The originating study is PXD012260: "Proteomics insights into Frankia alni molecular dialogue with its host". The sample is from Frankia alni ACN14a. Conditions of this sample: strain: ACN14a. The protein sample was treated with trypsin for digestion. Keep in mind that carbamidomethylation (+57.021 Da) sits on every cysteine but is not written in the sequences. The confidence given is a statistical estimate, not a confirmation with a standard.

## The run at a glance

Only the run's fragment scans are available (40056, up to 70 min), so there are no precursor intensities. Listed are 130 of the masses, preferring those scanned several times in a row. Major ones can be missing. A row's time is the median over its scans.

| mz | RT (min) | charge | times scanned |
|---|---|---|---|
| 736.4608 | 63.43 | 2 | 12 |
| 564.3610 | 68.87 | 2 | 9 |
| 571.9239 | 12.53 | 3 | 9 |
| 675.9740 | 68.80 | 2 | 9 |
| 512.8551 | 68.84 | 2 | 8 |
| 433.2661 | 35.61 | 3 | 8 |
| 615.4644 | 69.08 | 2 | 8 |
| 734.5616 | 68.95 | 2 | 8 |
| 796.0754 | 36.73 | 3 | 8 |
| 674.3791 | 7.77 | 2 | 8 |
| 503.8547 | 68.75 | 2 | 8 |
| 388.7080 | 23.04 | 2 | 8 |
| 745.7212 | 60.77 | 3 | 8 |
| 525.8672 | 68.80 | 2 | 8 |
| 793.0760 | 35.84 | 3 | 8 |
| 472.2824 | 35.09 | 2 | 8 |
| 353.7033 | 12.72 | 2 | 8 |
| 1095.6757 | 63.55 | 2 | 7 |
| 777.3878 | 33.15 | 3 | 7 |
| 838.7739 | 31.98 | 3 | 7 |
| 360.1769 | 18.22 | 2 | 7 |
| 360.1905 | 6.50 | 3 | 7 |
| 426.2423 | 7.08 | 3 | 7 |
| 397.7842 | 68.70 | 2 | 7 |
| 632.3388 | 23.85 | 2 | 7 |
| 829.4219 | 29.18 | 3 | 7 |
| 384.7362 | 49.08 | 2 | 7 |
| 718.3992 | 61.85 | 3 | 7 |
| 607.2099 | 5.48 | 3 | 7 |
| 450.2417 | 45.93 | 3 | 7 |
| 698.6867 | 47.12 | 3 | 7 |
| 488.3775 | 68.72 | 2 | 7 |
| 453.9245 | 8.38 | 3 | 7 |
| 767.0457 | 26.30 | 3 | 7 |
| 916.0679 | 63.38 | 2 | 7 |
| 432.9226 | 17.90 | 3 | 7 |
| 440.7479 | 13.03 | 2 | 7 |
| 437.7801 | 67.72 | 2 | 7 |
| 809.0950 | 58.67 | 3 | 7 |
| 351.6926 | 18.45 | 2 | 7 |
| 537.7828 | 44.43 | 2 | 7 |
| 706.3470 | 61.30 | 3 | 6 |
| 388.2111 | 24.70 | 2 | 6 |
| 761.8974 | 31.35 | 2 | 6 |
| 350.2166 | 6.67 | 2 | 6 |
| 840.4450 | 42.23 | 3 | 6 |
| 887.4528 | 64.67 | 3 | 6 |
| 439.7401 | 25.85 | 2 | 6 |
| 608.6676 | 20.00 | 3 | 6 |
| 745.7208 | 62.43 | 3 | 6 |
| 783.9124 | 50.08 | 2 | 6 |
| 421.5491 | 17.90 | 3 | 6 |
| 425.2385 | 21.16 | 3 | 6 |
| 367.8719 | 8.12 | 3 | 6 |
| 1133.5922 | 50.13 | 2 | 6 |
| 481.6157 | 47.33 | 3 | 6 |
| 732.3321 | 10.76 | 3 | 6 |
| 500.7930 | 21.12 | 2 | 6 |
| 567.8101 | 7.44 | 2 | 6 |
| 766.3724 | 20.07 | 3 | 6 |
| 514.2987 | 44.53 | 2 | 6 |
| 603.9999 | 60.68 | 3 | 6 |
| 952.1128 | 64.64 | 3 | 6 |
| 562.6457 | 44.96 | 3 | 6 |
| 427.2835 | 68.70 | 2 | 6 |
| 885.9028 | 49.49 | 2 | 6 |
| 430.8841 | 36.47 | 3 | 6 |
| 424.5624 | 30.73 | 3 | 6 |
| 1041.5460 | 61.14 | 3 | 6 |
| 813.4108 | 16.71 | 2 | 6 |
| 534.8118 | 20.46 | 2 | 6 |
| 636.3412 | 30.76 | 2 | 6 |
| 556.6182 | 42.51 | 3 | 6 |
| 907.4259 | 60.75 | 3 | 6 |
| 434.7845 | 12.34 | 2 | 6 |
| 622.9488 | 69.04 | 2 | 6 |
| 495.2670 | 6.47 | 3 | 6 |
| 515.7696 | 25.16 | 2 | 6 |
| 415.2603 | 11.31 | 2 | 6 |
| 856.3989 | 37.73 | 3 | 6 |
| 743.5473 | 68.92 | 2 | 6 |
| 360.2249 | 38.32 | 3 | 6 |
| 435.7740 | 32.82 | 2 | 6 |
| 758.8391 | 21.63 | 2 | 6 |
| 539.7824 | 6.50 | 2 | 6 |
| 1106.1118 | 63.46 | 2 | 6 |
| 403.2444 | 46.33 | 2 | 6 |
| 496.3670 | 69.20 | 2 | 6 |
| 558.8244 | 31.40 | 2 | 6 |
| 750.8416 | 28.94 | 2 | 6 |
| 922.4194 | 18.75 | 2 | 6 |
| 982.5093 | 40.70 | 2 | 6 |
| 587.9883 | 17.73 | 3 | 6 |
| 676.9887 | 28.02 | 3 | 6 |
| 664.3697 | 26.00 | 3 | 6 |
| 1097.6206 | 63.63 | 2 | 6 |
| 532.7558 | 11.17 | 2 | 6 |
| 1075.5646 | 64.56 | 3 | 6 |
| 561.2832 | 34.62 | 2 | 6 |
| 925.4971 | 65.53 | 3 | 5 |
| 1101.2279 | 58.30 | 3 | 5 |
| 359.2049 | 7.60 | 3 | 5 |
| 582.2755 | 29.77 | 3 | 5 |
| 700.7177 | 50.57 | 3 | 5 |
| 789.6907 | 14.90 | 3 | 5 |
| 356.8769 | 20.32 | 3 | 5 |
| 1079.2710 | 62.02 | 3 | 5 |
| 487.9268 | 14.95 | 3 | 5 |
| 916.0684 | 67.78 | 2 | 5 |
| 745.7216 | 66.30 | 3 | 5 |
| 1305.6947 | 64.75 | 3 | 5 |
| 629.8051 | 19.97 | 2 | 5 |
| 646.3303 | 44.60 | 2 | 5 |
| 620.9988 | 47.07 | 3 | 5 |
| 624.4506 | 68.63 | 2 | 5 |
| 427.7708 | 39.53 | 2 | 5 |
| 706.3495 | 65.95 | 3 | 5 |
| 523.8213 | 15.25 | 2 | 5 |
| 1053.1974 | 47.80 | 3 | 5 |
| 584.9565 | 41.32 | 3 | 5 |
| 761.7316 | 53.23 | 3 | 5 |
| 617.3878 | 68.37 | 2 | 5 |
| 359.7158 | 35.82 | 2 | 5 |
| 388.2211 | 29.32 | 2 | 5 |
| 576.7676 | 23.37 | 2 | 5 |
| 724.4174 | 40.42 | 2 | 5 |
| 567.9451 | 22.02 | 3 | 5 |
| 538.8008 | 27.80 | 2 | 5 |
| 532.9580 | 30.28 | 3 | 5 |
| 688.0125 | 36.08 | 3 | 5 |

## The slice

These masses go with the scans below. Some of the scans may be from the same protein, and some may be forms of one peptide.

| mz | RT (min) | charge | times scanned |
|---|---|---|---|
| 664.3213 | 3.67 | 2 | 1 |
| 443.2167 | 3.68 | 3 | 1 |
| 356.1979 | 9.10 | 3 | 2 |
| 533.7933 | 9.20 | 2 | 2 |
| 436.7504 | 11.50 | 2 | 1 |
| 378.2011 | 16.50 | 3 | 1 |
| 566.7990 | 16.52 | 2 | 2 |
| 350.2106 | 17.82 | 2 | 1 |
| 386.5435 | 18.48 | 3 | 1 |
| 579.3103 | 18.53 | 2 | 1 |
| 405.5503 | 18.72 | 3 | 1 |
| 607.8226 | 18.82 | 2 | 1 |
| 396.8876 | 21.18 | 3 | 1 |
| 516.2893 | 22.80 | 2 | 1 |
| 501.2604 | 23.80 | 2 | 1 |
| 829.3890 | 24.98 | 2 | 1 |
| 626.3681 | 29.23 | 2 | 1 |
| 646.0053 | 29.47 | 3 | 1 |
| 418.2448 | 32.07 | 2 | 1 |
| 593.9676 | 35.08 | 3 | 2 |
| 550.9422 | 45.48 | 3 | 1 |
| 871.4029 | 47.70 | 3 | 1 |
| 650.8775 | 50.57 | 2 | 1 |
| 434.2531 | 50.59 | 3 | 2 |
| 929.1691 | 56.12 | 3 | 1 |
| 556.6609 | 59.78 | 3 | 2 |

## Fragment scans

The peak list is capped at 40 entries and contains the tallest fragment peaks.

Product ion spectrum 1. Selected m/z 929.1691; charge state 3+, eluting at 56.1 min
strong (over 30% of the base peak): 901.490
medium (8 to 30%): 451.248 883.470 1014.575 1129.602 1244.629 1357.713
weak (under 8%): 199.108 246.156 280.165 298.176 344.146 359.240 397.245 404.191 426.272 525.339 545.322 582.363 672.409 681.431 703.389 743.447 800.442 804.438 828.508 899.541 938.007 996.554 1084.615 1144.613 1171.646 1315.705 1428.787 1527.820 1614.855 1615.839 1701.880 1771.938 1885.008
Proposed peptide: GVKPTVVFAGQSSGLIDDIPTGTWLAR (prob. 99%)
From: Glycosyl transferase (FRAAL1901, Q0RPI0)
Fragment annotation: 246.156 y2, 359.240 y3, 545.322 y4, 703.389 y6, 804.438 y7, 901.490 y8, 451.248 y8^2+, 1014.575 y9, 1129.602 y10, 1244.629 y11, 1357.713 y12, 1527.820 y14, 1614.855 y15, 1701.880 y16, 582.363 b6, 681.431 b7, 828.508 b8, 899.541 b9, 1084.615 b11, 1171.646 b12, 1315.705 b14, 1428.787 b15, 1771.938 b18, 1885.008 b19, 199.108 int(PT), 280.165 int(PTV-18), 298.176 int(PTV), 344.146 int(IDD), 397.245 int(PTVV), 404.191 int(FAGQ), 426.272 int(VKPT)

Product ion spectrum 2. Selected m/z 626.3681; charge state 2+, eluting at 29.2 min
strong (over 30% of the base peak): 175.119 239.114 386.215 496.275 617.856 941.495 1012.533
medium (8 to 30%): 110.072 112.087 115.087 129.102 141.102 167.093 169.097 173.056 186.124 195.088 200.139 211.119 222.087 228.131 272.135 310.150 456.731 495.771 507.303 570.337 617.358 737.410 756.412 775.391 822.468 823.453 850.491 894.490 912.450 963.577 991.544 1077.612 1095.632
Proposed peptide: RAQGPGGLILNR (prob. 90%)
From: Uncharacterized protein (FRAAL1481, Q0RQN6)
Fragment annotation: 175.119 y1, 1095.632 y11, 737.410 b8, 850.491 b9, 963.577 b10, 1077.612 b11, 272.135 y2-17, 211.119 b2-17, 617.358 precursor-18^2+, 617.856 precursor-17^2+, 112.087 R-17 immonium

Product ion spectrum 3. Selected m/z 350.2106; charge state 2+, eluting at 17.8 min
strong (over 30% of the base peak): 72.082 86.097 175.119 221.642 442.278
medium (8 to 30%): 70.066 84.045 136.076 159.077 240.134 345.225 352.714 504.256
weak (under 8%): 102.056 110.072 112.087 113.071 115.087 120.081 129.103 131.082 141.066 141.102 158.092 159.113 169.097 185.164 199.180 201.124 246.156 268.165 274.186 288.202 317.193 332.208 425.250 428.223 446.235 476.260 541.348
Proposed peptide: ASVPAVR (prob. 99%)
From: Uncharacterized protein (FRAAL1481, Q0RQN6)
Fragment annotation: 175.119 y1, 274.186 y2, 345.225 y3, 442.278 y4, 221.642 y4^2+, 541.348 y5, 159.077 b2, 158.092 y1-17, 425.250 y4-17, 141.066 b2-18, 240.134 b3-18, 131.082 a2, 141.102 int(PA-28), 169.097 int(PA), 268.165 int(VPA), 70.066 P immonium, 72.082 V immonium, 112.087 R-17 immonium

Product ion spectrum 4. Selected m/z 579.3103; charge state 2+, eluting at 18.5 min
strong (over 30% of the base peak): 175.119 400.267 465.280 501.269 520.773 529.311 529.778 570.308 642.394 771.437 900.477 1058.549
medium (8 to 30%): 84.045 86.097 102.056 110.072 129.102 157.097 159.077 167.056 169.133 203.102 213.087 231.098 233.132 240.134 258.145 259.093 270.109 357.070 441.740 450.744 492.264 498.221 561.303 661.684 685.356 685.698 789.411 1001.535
Proposed peptide: VGTEELEPKR (prob. 99%)
From: Glycosyl transferase (FRAAL1901, Q0RPI0)
Fragment annotation: 175.119 y1, 400.267 y3, 529.311 y4, 642.394 y5, 771.437 y6, 900.477 y7, 450.744 y7^2+, 1001.535 y8, 501.269 y8^2+, 1058.549 y9, 529.778 y9^2+, 157.097 b2, 258.145 b3, 441.740 y7-18^2+, 520.773 y9-18^2+, 240.134 b3-18, 498.221 b5-18, 129.102 a2, 570.308 precursor-18^2+, 159.077 int(GT), 203.102 int(TE-28), 213.087 int(TE-18), 231.098 int(TE), 259.093 int(EE), 84.045 E-18 immonium, 86.097 L/I immonium, 102.056 E immonium

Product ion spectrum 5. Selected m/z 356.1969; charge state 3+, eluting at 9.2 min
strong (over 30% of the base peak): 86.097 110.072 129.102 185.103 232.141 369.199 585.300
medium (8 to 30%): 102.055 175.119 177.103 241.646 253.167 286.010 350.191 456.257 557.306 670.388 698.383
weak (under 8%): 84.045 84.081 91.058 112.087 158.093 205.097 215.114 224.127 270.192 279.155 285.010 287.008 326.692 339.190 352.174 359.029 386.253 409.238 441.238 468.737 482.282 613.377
Proposed peptide: LREGELHGR (prob. 99%)
From: Glycosyl transferase (FRAAL1901, Q0RPI0)
Fragment annotation: 175.119 y1, 232.141 y2, 369.199 y3, 185.103 y3^2+, 482.282 y4, 241.646 y4^2+, 270.192 b2, 456.257 b4, 585.300 b5, 698.383 b6, 158.093 y1-17, 215.114 y2-17, 352.174 y3-17, 468.737 y8-17^2+, 253.167 b2-17, 557.306 a5, 670.388 a6, 350.191 precursor-18^3+, 84.045 E-18 immonium, 86.097 L/I immonium, 102.055 E immonium, 110.072 H immonium, 112.087 R-17 immonium

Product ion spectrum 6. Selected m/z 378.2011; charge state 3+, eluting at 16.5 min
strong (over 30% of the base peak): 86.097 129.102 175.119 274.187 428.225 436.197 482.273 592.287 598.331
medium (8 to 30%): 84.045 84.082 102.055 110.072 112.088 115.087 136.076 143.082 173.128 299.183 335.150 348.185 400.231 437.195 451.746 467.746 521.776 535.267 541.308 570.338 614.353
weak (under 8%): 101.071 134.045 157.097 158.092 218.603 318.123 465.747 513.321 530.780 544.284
Proposed peptide: RAAELGVTCR (prob. 99%)
From: Glycosyl transferase (FRAAL1901, Q0RPI0)
Fragment annotation: 175.119 y1, 335.150 y2, 436.197 y3, 218.603 y3^2+, 535.267 y4, 592.287 y5, 299.183 b3, 428.225 b4, 541.308 b5, 598.331 b6, 158.092 y1-17, 318.123 y2-17, 400.231 a4, 570.338 a6, 115.087 int(AA-28), 129.102 int(GV-28), 143.082 int(AA), 157.097 int(GV), 84.045 E-18 immonium, 86.097 L/I immonium, 102.055 E immonium, 112.088 R-17 immonium

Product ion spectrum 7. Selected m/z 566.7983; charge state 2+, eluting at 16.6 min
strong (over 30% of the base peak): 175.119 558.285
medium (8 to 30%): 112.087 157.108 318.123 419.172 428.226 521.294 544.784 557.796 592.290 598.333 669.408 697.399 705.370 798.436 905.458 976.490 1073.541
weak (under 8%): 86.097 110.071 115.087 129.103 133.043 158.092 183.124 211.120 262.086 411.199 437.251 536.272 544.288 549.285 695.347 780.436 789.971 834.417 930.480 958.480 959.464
Same neutral mass as scan 6, at another charge and at about the same time. Recurring here: that scan's b4, b6, y1 and y5.
Proposed peptide: RAAELGVTCR (prob. 99%)
From: Glycosyl transferase (FRAAL1901, Q0RPI0)
Fragment annotation: 175.119 y1, 592.290 y5, 705.370 y6, 834.417 y7, 905.458 y8, 976.490 y9, 428.226 b4, 598.333 b6, 697.399 b7, 958.480 b9, 157.108 y1-18, 158.092 y1-17, 318.123 y2-17, 419.172 y3-17, 959.464 y9-17, 211.120 b2-17, 411.199 b4-17, 780.436 b8-18, 669.408 a7, 930.480 a9, 557.796 precursor-18^2+, 558.285 precursor-17^2+, 262.086 int(TC), 86.097 L/I immonium, 112.087 R-17 immonium, 133.043 C(cam) immonium

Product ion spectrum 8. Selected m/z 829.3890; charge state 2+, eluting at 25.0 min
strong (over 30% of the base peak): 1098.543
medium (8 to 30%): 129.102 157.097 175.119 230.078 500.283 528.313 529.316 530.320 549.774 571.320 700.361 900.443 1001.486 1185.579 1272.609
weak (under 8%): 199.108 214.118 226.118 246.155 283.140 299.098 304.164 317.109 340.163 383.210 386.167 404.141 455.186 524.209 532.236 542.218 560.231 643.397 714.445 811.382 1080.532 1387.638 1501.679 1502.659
Proposed peptide: GVGGDSSPTAEEAPVER (prob. 99%)
From: Uncharacterized protein (FRAAL1481, Q0RQN6)
Fragment annotation: 175.119 y1, 304.164 y2, 500.283 y4, 571.320 y5, 700.361 y6, 900.443 y8, 1001.486 y9, 1098.543 y10, 549.774 y10^2+, 1185.579 y11, 1272.609 y12, 1387.638 y13, 1501.679 y15, 157.097 b2, 214.118 b3, 386.167 b5, 560.231 b7, 1080.532 y10-18, 455.186 b6-18, 542.218 b7-18, 129.102 a2, 532.236 a7, 199.108 int(PT), 230.078 int(GGD), 317.109 int(GGDS)

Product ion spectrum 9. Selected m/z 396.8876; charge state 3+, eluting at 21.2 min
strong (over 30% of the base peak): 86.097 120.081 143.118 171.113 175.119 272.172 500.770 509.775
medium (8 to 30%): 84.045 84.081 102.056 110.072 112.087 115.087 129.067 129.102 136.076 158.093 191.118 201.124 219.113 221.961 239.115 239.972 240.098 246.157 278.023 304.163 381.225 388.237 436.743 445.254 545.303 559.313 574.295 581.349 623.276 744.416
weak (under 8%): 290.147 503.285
Proposed peptide: AVEQYGLRPR (prob. 99%)
From: Beta-ketoadipyl CoA thiolase with thiolase-like domain (FRAAL2514, Q0RMT6)
Fragment annotation: 175.119 y1, 272.172 y2, 381.225 y6^2+, 445.254 y7^2+, 509.775 y8^2+, 559.313 y9^2+, 171.113 b2, 158.093 y1-17, 581.349 y5-17, 744.416 y6-17, 436.743 y7-17^2+, 500.770 y8-18^2+, 143.118 a2, 84.045 E-18 immonium, 86.097 L/I immonium, 102.056 E immonium, 112.087 R-17 immonium, 136.076 Y immonium

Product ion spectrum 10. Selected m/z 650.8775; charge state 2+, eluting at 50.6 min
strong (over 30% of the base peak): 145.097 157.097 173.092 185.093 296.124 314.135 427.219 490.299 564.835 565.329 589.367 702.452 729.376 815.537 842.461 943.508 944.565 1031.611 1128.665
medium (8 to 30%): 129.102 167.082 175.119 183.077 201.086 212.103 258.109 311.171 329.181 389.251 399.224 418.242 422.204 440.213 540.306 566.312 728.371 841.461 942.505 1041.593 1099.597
Proposed peptide: TAPSELIVTTLR (prob. 99%)
From: Glycosyl transferase (FRAAL1901, Q0RPI0)
Fragment annotation: 175.119 y1, 389.251 y3, 490.299 y4, 589.367 y5, 702.452 y6, 815.537 y7, 1031.611 y9, 1128.665 y10, 564.835 y10^2+, 173.092 b2, 145.097 a2, 157.097 int(PS-28), 167.082 int(PS-18), 185.093 int(PS), 296.124 int(PSE-18), 314.135 int(PSE), 427.219 int(PSEL), 540.306 int(PSELI)
Another precursor seems to contribute: EAGVTLYFSGVR [z=2] - 201.086 b2, 258.109 b3, 418.242 y4, 728.371 y6, 841.461 y7, 942.505 y8

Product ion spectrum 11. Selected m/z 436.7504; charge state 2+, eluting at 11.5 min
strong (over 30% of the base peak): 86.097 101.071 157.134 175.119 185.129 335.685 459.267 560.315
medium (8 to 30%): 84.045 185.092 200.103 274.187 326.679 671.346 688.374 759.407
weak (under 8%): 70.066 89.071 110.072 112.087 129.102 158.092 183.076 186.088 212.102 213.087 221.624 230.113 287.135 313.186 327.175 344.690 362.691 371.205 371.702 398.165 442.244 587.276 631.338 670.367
Proposed peptide: LAQTGQVR (prob. 99%)
From: Uncharacterized protein (FRAAL1481, Q0RQN6)
Fragment annotation: 175.119 y1, 274.187 y2, 459.267 y4, 560.315 y5, 688.374 y6, 344.690 y6^2+, 759.407 y7, 185.129 b2, 313.186 b3, 158.092 y1-17, 442.244 y4-17, 221.624 y4-17^2+, 670.367 y6-18, 671.346 y6-17, 335.685 y6-18^2+, 371.205 y7-18^2+, 157.134 a2, 186.088 int(GQ), 200.103 int(AQ), 212.102 int(QT-18), 230.113 int(QT), 287.135 int(QTG), 84.045 Q-17 immonium, 86.097 L/I immonium, 101.071 Q immonium, 112.087 R-17 immonium

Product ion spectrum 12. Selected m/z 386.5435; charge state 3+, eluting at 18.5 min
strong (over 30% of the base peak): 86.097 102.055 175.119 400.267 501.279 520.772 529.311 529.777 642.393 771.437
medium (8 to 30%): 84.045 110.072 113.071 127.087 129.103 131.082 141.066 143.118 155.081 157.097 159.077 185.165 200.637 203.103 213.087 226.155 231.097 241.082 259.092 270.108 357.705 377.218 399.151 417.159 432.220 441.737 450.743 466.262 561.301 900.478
The same neutral mass as scan 4, in a different charge state and at about the same time. Recurring here: scan 4's y1, y3, y4, y5, y6, y7, y7^2+ and y9^2+.
Proposed peptide: VGTEELEPKR (prob. 99%)
From: Glycosyl transferase (FRAAL1901, Q0RPI0)
Fragment annotation: 175.119 y1, 400.267 y3, 200.637 y3^2+, 529.311 y4, 642.393 y5, 771.437 y6, 900.478 y7, 450.743 y7^2+, 529.777 y9^2+, 157.097 b2, 377.218 y6-18^2+, 441.737 y7-18^2+, 520.772 y9-18^2+, 129.103 a2, 131.082 int(GT-28), 141.066 int(GT-18), 159.077 int(GT), 203.103 int(TE-28), 213.087 int(TE-18), 226.155 int(PK), 231.097 int(TE), 241.082 int(EE-18), 259.092 int(EE), 417.159 int(GTEE), 84.045 E-18 immonium, 86.097 L/I immonium, 102.055 E immonium

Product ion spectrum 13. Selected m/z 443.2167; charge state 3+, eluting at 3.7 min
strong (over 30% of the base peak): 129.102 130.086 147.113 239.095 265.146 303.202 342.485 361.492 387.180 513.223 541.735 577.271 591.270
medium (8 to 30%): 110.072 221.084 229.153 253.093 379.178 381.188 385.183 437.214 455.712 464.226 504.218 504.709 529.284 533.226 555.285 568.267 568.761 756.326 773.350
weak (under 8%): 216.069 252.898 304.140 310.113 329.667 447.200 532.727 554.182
Proposed peptide: RRTDEDHDGVK (prob. 99%)
From: Glycosyl transferase (FRAAL1901, Q0RPI0)
Fragment annotation: 147.113 y1, 303.202 y3, 555.285 y5, 529.284 b4, 265.146 b4^2+, 329.667 b5^2+, 773.350 b6, 387.180 b6^2+, 455.712 b7^2+, 513.223 b8^2+, 541.735 b9^2+, 591.270 b10^2+, 129.102 y1-18, 130.086 y1-17, 229.153 y2-17, 577.271 y10-18^2+, 756.326 b6-17, 447.200 b7-17^2+, 504.218 b8-18^2+, 504.709 b8-17^2+, 532.727 b9-18^2+, 533.226 b9-17^2+, 437.214 precursor-18^3+, 253.093 int(DH), 310.113 int(HDG), 110.072 H immonium

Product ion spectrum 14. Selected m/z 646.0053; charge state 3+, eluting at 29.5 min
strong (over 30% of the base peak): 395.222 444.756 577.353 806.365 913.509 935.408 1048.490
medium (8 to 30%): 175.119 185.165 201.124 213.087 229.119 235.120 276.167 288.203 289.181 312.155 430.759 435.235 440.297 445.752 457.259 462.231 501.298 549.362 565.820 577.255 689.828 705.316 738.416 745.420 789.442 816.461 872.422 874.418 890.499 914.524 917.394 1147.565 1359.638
Proposed peptide: RLGLHPDVIETQDGETR (prob. 90%)
From: Glycosyl transferase (FRAAL1901, Q0RPI0)
Fragment annotation: 175.119 y1, 276.167 y2, 462.231 y4, 577.255 y5, 705.316 y6, 806.365 y7, 935.408 y8, 1048.490 y9, 1147.565 y10, 1359.638 y12, 440.297 b4, 577.353 b5, 289.181 b5^2+, 789.442 b7, 395.222 b7^2+, 444.756 b8^2+, 501.298 b9^2+, 565.820 b10^2+, 917.394 y8-18, 549.362 a5, 213.087 int(PD), 235.120 int(HP), 312.155 int(PDV)

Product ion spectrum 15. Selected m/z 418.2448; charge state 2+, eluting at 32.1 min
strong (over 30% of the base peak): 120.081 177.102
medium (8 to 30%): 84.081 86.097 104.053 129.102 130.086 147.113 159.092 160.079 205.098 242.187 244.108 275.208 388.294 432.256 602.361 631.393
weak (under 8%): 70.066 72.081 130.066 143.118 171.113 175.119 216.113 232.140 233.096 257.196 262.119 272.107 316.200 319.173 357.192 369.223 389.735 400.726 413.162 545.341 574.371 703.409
Proposed peptide: GFGWLKK (prob. 99%)
From: Glycosyl transferase (FRAAL1901, Q0RPI0)
Fragment annotation: 147.113 y1, 275.208 y2, 388.294 y3, 574.371 y4, 631.393 y5, 316.200 y5^2+, 389.735 y6^2+, 205.098 b2, 262.119 b3, 129.102 y1-18, 130.086 y1-17, 257.196 y2-18, 244.108 b3-18, 177.102 a2, 242.187 int(LK), 357.192 int(GWL), 84.081 K-17 immonium, 86.097 L/I immonium, 120.081 F immonium, 159.092 W immonium
Another precursor seems to contribute: MTGLLSGR [z=2] - 175.119 y1, 232.140 y2, 233.096 b2, 319.173 y3, 432.256 y4, 545.341 y5, 602.361 y6, 703.409 y7

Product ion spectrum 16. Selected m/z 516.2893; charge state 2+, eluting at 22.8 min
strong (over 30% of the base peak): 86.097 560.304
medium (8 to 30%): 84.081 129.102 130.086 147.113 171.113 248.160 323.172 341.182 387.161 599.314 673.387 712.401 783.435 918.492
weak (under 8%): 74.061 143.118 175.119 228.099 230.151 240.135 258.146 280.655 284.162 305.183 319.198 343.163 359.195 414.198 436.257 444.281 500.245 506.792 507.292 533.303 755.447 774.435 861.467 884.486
Proposed peptide: LGSTIPSASAK (prob. 99%)
From: Uncharacterized protein (FRAAL1481, Q0RQN6)
Fragment annotation: 147.113 y1, 305.183 y3, 560.304 y6, 280.655 y6^2+, 673.387 y7, 774.435 y8, 861.467 y9, 918.492 y10, 171.113 b2, 258.146 b3, 359.195 b4, 129.102 y1-18, 130.086 y1-17, 240.135 b3-18, 341.182 b4-18, 143.118 a2, 230.151 a3, 343.163 int(PSAS), 414.198 int(PSASA), 74.061 T immonium, 84.081 K-17 immonium, 86.097 L/I immonium
Another precursor seems to contribute: RDDIVLATK [z=2] - 248.160 y2, 319.198 y3, 387.161 b3, 500.245 b4, 599.314 b5, 712.401 b6, 783.435 b7, 884.486 b8

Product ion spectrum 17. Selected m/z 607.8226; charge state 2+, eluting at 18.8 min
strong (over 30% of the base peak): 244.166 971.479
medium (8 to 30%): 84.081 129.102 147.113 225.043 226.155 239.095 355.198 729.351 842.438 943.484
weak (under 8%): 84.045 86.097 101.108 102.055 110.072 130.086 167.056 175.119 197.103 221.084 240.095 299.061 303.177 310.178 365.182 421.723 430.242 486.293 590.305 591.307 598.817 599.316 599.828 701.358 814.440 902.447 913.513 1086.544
Proposed peptide: GRVGTEELEPK (prob. 99%)
From: Glycosyl transferase (FRAAL1901, Q0RPI0)
Fragment annotation: 147.113 y1, 244.166 y2, 486.293 y4, 902.447 y8, 729.351 b7, 365.182 b7^2+, 842.438 b8, 421.723 b8^2+, 971.479 b9, 129.102 y1-18, 130.086 y1-17, 226.155 y2-18, 355.198 y3-18, 197.103 b2-17, 701.358 a7, 814.440 a8, 943.484 a9, 598.817 precursor-18^2+, 599.316 precursor-17^2+, 84.045 E-18 immonium, 84.081 K-17 immonium, 86.097 L/I immonium, 101.108 K immonium, 102.055 E immonium

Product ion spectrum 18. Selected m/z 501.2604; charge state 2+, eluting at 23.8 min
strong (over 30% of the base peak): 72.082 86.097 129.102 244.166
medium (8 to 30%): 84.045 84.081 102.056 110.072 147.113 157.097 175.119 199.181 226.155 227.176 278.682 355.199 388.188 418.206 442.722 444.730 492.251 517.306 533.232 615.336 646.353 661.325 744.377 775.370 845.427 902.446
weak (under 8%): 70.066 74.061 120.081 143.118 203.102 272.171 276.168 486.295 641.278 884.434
Against scan 4, the neutral mass is about 156.10 Da lighter. Recurring here: that scan's b2. Shifted by that mass: that scan's y3 to 244.166 (y2 here), y5 to 486.295 (y4 here), y6 to 615.336 (y5 here), y7 to 744.377 (y6 here), y8 to 845.427 (y7 here).
Proposed peptide: VGTEELEPK (prob. 99%)
From: Glycosyl transferase (FRAAL1901, Q0RPI0)
Fragment annotation: 147.113 y1, 244.166 y2, 486.295 y4, 615.336 y5, 744.377 y6, 845.427 y7, 902.446 y8, 157.097 b2, 226.155 y2-18, 355.199 y3-18, 884.434 y8-18, 442.722 y8-18^2+, 129.102 a2, 492.251 precursor-18^2+, 70.066 P immonium, 72.082 V immonium, 74.061 T immonium, 84.045 E-18 immonium, 84.081 K-17 immonium, 86.097 L/I immonium, 102.056 E immonium

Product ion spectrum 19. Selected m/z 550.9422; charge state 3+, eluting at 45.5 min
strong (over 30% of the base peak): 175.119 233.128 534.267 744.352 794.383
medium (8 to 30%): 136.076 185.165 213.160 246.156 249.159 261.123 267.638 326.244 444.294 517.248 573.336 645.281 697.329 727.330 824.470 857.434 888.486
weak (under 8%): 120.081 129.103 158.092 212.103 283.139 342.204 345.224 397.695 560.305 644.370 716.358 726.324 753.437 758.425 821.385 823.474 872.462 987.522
Proposed peptide: KNTDADVIPYPFDR (prob. 90%)
From: Glycosyl transferase (FRAAL1901, Q0RPI0)
Fragment annotation: 175.119 y1, 534.267 y4, 267.638 y4^2+, 697.329 y5, 794.383 y6, 397.695 y6^2+, 645.281 b6, 744.352 b7, 857.434 b8, 158.092 y1-17, 727.330 b7-17, 716.358 a7, 233.128 int(PY-28), 261.123 int(PY), 120.081 F immonium, 136.076 Y immonium
Another precursor seems to contribute: VLLVPNAANNAEVVAR [z=3] - 213.160 b2, 246.156 y2, 326.244 b3, 345.224 y3, 444.294 y4, 573.336 y5, 644.370 y6, 872.462 y8

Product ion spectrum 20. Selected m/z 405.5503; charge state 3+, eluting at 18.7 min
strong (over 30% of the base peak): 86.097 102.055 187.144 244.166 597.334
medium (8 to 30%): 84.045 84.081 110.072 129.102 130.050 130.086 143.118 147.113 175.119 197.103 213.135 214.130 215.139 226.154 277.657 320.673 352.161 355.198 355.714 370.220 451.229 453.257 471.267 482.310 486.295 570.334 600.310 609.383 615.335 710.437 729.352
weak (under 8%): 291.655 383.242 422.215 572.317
Same neutral mass as scan 17, at another charge and at about the same time. Shared peaks include scan 17's b7, y1, y2 and y4.
Proposed peptide: GRVGTEELEPK (prob. 99%)
From: Glycosyl transferase (FRAAL1901, Q0RPI0)
Fragment annotation: 147.113 y1, 244.166 y2, 486.295 y4, 615.335 y5, 214.130 b2, 370.220 b4, 471.267 b5, 600.310 b6, 729.352 b7, 129.102 y1-18, 130.086 y1-17, 226.154 y2-18, 355.198 y3-18, 197.103 b2-17, 453.257 b5-18, 291.655 b6-18^2+, 572.317 a6, 84.045 E-18 immonium, 84.081 K-17 immonium, 86.097 L/I immonium, 102.055 E immonium

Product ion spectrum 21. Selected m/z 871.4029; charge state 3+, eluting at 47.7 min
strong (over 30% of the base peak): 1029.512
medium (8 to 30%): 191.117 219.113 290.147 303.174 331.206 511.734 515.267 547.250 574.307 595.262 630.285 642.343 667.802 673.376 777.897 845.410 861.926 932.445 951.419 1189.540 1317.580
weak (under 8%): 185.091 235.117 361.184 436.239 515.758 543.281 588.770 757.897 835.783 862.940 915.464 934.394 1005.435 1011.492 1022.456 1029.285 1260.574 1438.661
Proposed peptide: no confident match

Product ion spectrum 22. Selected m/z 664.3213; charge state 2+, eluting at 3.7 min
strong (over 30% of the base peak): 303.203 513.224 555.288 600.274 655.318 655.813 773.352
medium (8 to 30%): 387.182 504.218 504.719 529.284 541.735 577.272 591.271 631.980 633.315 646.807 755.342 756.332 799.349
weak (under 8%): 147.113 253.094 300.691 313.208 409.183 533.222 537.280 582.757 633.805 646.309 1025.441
Same neutral mass as scan 13, at another charge and at about the same time. Shared peaks include that scan's b6, b6^2+, b8^2+, b9^2+, b10^2+, y1, y3 and y5.
Proposed peptide: RRTDEDHDGVK (prob. 99%)
From: Glycosyl transferase (FRAAL1901, Q0RPI0)
Fragment annotation: 147.113 y1, 303.203 y3, 555.288 y5, 799.349 y7, 313.208 b2, 529.284 b4, 773.352 b6, 387.182 b6^2+, 1025.441 b8, 513.224 b8^2+, 541.735 b9^2+, 591.271 b10^2+, 537.280 y5-18, 577.272 y10-18^2+, 755.342 b6-18, 756.332 b6-17, 504.218 b8-18^2+, 533.222 b9-17^2+, 582.757 b10-17^2+, 655.318 precursor-18^2+, 655.813 precursor-17^2+, 253.094 int(DH), 409.183 int(HDGV), 504.719 b8-18^2+ iso1

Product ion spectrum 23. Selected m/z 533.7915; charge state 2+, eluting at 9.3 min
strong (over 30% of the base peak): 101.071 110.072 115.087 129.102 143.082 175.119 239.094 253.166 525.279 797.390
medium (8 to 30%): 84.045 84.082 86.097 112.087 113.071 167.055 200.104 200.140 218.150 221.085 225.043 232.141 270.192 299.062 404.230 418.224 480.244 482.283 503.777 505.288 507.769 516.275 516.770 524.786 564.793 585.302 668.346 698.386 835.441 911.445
Same neutral mass as scan 5, in a different charge state and at about the same time. Shared peaks include that scan's b2, b5, b6, y1, y2 and y4.
Proposed peptide: LREGELHGR (prob. 99%)
From: Glycosyl transferase (FRAAL1901, Q0RPI0)
Fragment annotation: 175.119 y1, 232.141 y2, 482.283 y4, 668.346 y6, 797.390 y7, 270.192 b2, 585.302 b5, 698.386 b6, 835.441 b7, 418.224 b7^2+, 253.166 b2-17, 524.786 precursor-18^2+, 525.279 precursor-17^2+, 84.045 E-18 immonium, 86.097 L/I immonium, 110.072 H immonium, 112.087 R-17 immonium

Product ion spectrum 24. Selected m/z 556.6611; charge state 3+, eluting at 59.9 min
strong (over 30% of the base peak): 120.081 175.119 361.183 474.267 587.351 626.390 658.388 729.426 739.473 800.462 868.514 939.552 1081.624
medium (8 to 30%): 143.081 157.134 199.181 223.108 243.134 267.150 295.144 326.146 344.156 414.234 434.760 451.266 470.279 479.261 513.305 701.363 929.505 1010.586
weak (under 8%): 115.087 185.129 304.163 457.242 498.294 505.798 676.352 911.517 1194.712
Proposed peptide: KGLDVLIEAAALLGER (prob. 99%)
From: Glycosyl transferase (FRAAL1901, Q0RPI0)
Fragment annotation: 175.119 y1, 304.163 y2, 361.183 y3, 474.267 y4, 587.351 y5, 658.388 y6, 729.426 y7, 800.462 y8, 929.505 y9, 414.234 b4, 513.305 b5, 626.390 b6, 739.473 b7, 868.514 b8, 434.760 b8^2+, 939.552 b9, 470.279 b9^2+, 1010.586 b10, 505.798 b10^2+, 1081.624 b11, 1194.712 b12, 344.156 y3-17, 457.242 y4-17, 115.087 int(AA-28), 143.081 int(AA), 157.134 int(AL-28), 185.129 int(AL), 243.134 int(IE)

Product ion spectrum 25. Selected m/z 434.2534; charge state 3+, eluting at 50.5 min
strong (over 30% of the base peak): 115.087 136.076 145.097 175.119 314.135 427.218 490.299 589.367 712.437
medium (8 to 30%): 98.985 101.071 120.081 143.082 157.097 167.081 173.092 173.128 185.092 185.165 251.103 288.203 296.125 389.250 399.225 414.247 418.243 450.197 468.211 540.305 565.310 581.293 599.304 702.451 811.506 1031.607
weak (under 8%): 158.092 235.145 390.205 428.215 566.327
Same neutral mass as scan 10, in a different charge state and at about the same time. Recurring here: scan 10's b2, y1, y3, y4, y5, y6 and y9.
Proposed peptide: TAPSELIVTTLR (prob. 99%)
From: Glycosyl transferase (FRAAL1901, Q0RPI0)
Fragment annotation: 175.119 y1, 288.203 y2, 389.250 y3, 490.299 y4, 589.367 y5, 702.451 y6, 1031.607 y9, 173.092 b2, 599.304 b6, 158.092 y1-17, 468.211 b5-18, 581.293 b6-18, 145.097 a2, 157.097 int(PS-28), 167.081 int(PS-18), 185.092 int(PS), 296.125 int(PSE-18), 314.135 int(PSE), 427.218 int(PSEL), 540.305 int(PSELI)

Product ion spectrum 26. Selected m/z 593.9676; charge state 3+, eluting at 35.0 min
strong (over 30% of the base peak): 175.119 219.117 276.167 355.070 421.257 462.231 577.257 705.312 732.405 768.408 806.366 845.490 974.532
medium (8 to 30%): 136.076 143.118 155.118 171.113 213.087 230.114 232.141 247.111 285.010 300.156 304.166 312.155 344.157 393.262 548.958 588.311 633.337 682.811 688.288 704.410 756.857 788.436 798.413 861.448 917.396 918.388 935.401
Relative to scan 14, this peptide measures about 156.11 Da lighter. The peaks in common include that scan's y1, y2, y4, y5, y6, y7 and y8. Moved by the same mass: that scan's b7 to 633.337 (b6 here).
Proposed peptide: LGLHPDVIETQDGETR (prob. 99%)
From: Glycosyl transferase (FRAAL1901, Q0RPI0)
Fragment annotation: 175.119 y1, 276.167 y2, 462.231 y4, 577.257 y5, 705.312 y6, 806.366 y7, 935.401 y8, 171.113 b2, 421.257 b4, 633.337 b6, 732.405 b7, 845.490 b8, 974.532 b9, 688.288 y6-17, 344.157 y6-18^2+, 917.396 y8-18, 918.388 y8-17, 143.118 a2, 393.262 a4, 704.410 a7, 213.087 int(PD), 230.114 int(TQ), 312.155 int(PDV)

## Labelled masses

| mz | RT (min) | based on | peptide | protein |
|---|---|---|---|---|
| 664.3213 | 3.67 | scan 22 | RRTDEDHDGVK | Glycosyl transferase (Q0RPI0) |
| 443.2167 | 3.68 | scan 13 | RRTDEDHDGVK | Glycosyl transferase (Q0RPI0) |
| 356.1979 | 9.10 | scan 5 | LREGELHGR | Glycosyl transferase (Q0RPI0) |
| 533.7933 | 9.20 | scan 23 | LREGELHGR | Glycosyl transferase (Q0RPI0) |
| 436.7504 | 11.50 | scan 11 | LAQTGQVR | Uncharacterized protein (Q0RQN6) |
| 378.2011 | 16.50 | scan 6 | RAAELGVTCR | Glycosyl transferase (Q0RPI0) |
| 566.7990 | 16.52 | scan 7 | RAAELGVTCR | Glycosyl transferase (Q0RPI0) |
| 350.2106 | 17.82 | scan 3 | ASVPAVR | Uncharacterized protein (Q0RQN6) |
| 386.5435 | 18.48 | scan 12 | VGTEELEPKR | Glycosyl transferase (Q0RPI0) |
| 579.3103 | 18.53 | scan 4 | VGTEELEPKR | Glycosyl transferase (Q0RPI0) |
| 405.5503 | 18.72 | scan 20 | GRVGTEELEPK | Glycosyl transferase (Q0RPI0) |
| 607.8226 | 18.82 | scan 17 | GRVGTEELEPK | Glycosyl transferase (Q0RPI0) |
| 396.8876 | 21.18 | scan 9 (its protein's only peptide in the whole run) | AVEQYGLRPR | Beta-ketoadipyl CoA thiolase with thiolase-like domain (Q0RMT6) (rests on one peptide) |
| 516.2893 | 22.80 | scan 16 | LGSTIPSASAK | Uncharacterized protein (Q0RQN6) |
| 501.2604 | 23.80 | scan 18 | VGTEELEPK | Glycosyl transferase (Q0RPI0) |
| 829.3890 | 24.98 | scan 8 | GVGGDSSPTAEEAPVER | Uncharacterized protein (Q0RQN6) |
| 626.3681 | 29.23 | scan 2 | RAQGPGGLILNR | Uncharacterized protein (Q0RQN6) |
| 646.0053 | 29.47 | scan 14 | RLGLHPDVIETQDGETR | Glycosyl transferase (Q0RPI0) |
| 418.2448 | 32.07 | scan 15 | GFGWLKK | Glycosyl transferase (Q0RPI0) |
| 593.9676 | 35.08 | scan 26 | LGLHPDVIETQDGETR | Glycosyl transferase (Q0RPI0) |
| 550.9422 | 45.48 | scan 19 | KNTDADVIPYPFDR | Glycosyl transferase (Q0RPI0) |
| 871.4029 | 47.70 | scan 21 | unlabelled | - |
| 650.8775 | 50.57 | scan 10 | TAPSELIVTTLR | Glycosyl transferase (Q0RPI0) |
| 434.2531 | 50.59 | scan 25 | TAPSELIVTTLR | Glycosyl transferase (Q0RPI0) |
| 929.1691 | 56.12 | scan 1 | GVKPTVVFAGQSSGLIDDIPTGTWLAR | Glycosyl transferase (Q0RPI0) |
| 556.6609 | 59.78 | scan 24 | KGLDVLIEAAALLGER | Glycosyl transferase (Q0RPI0) |

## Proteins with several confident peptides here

- Scans 1, 4, 5, 6, 7, 10, 12, 13, 14, 15, 17, 18, 19, 20, 22, 23, 24, 25 and 26: 13 peptides of Glycosyl transferase (FRAAL1901, Q0RPI0). These scans cover residues 47-57, 105-121, 147-155, 174-205, 231-283 and 376-387 of its 417 residues.
- Scans 2, 3, 8, 11 and 16: 5 peptides of Uncharacterized protein (FRAAL1481, Q0RQN6). These scans cover residues 42-61, 309-319 and 390-413 of its 426 residues.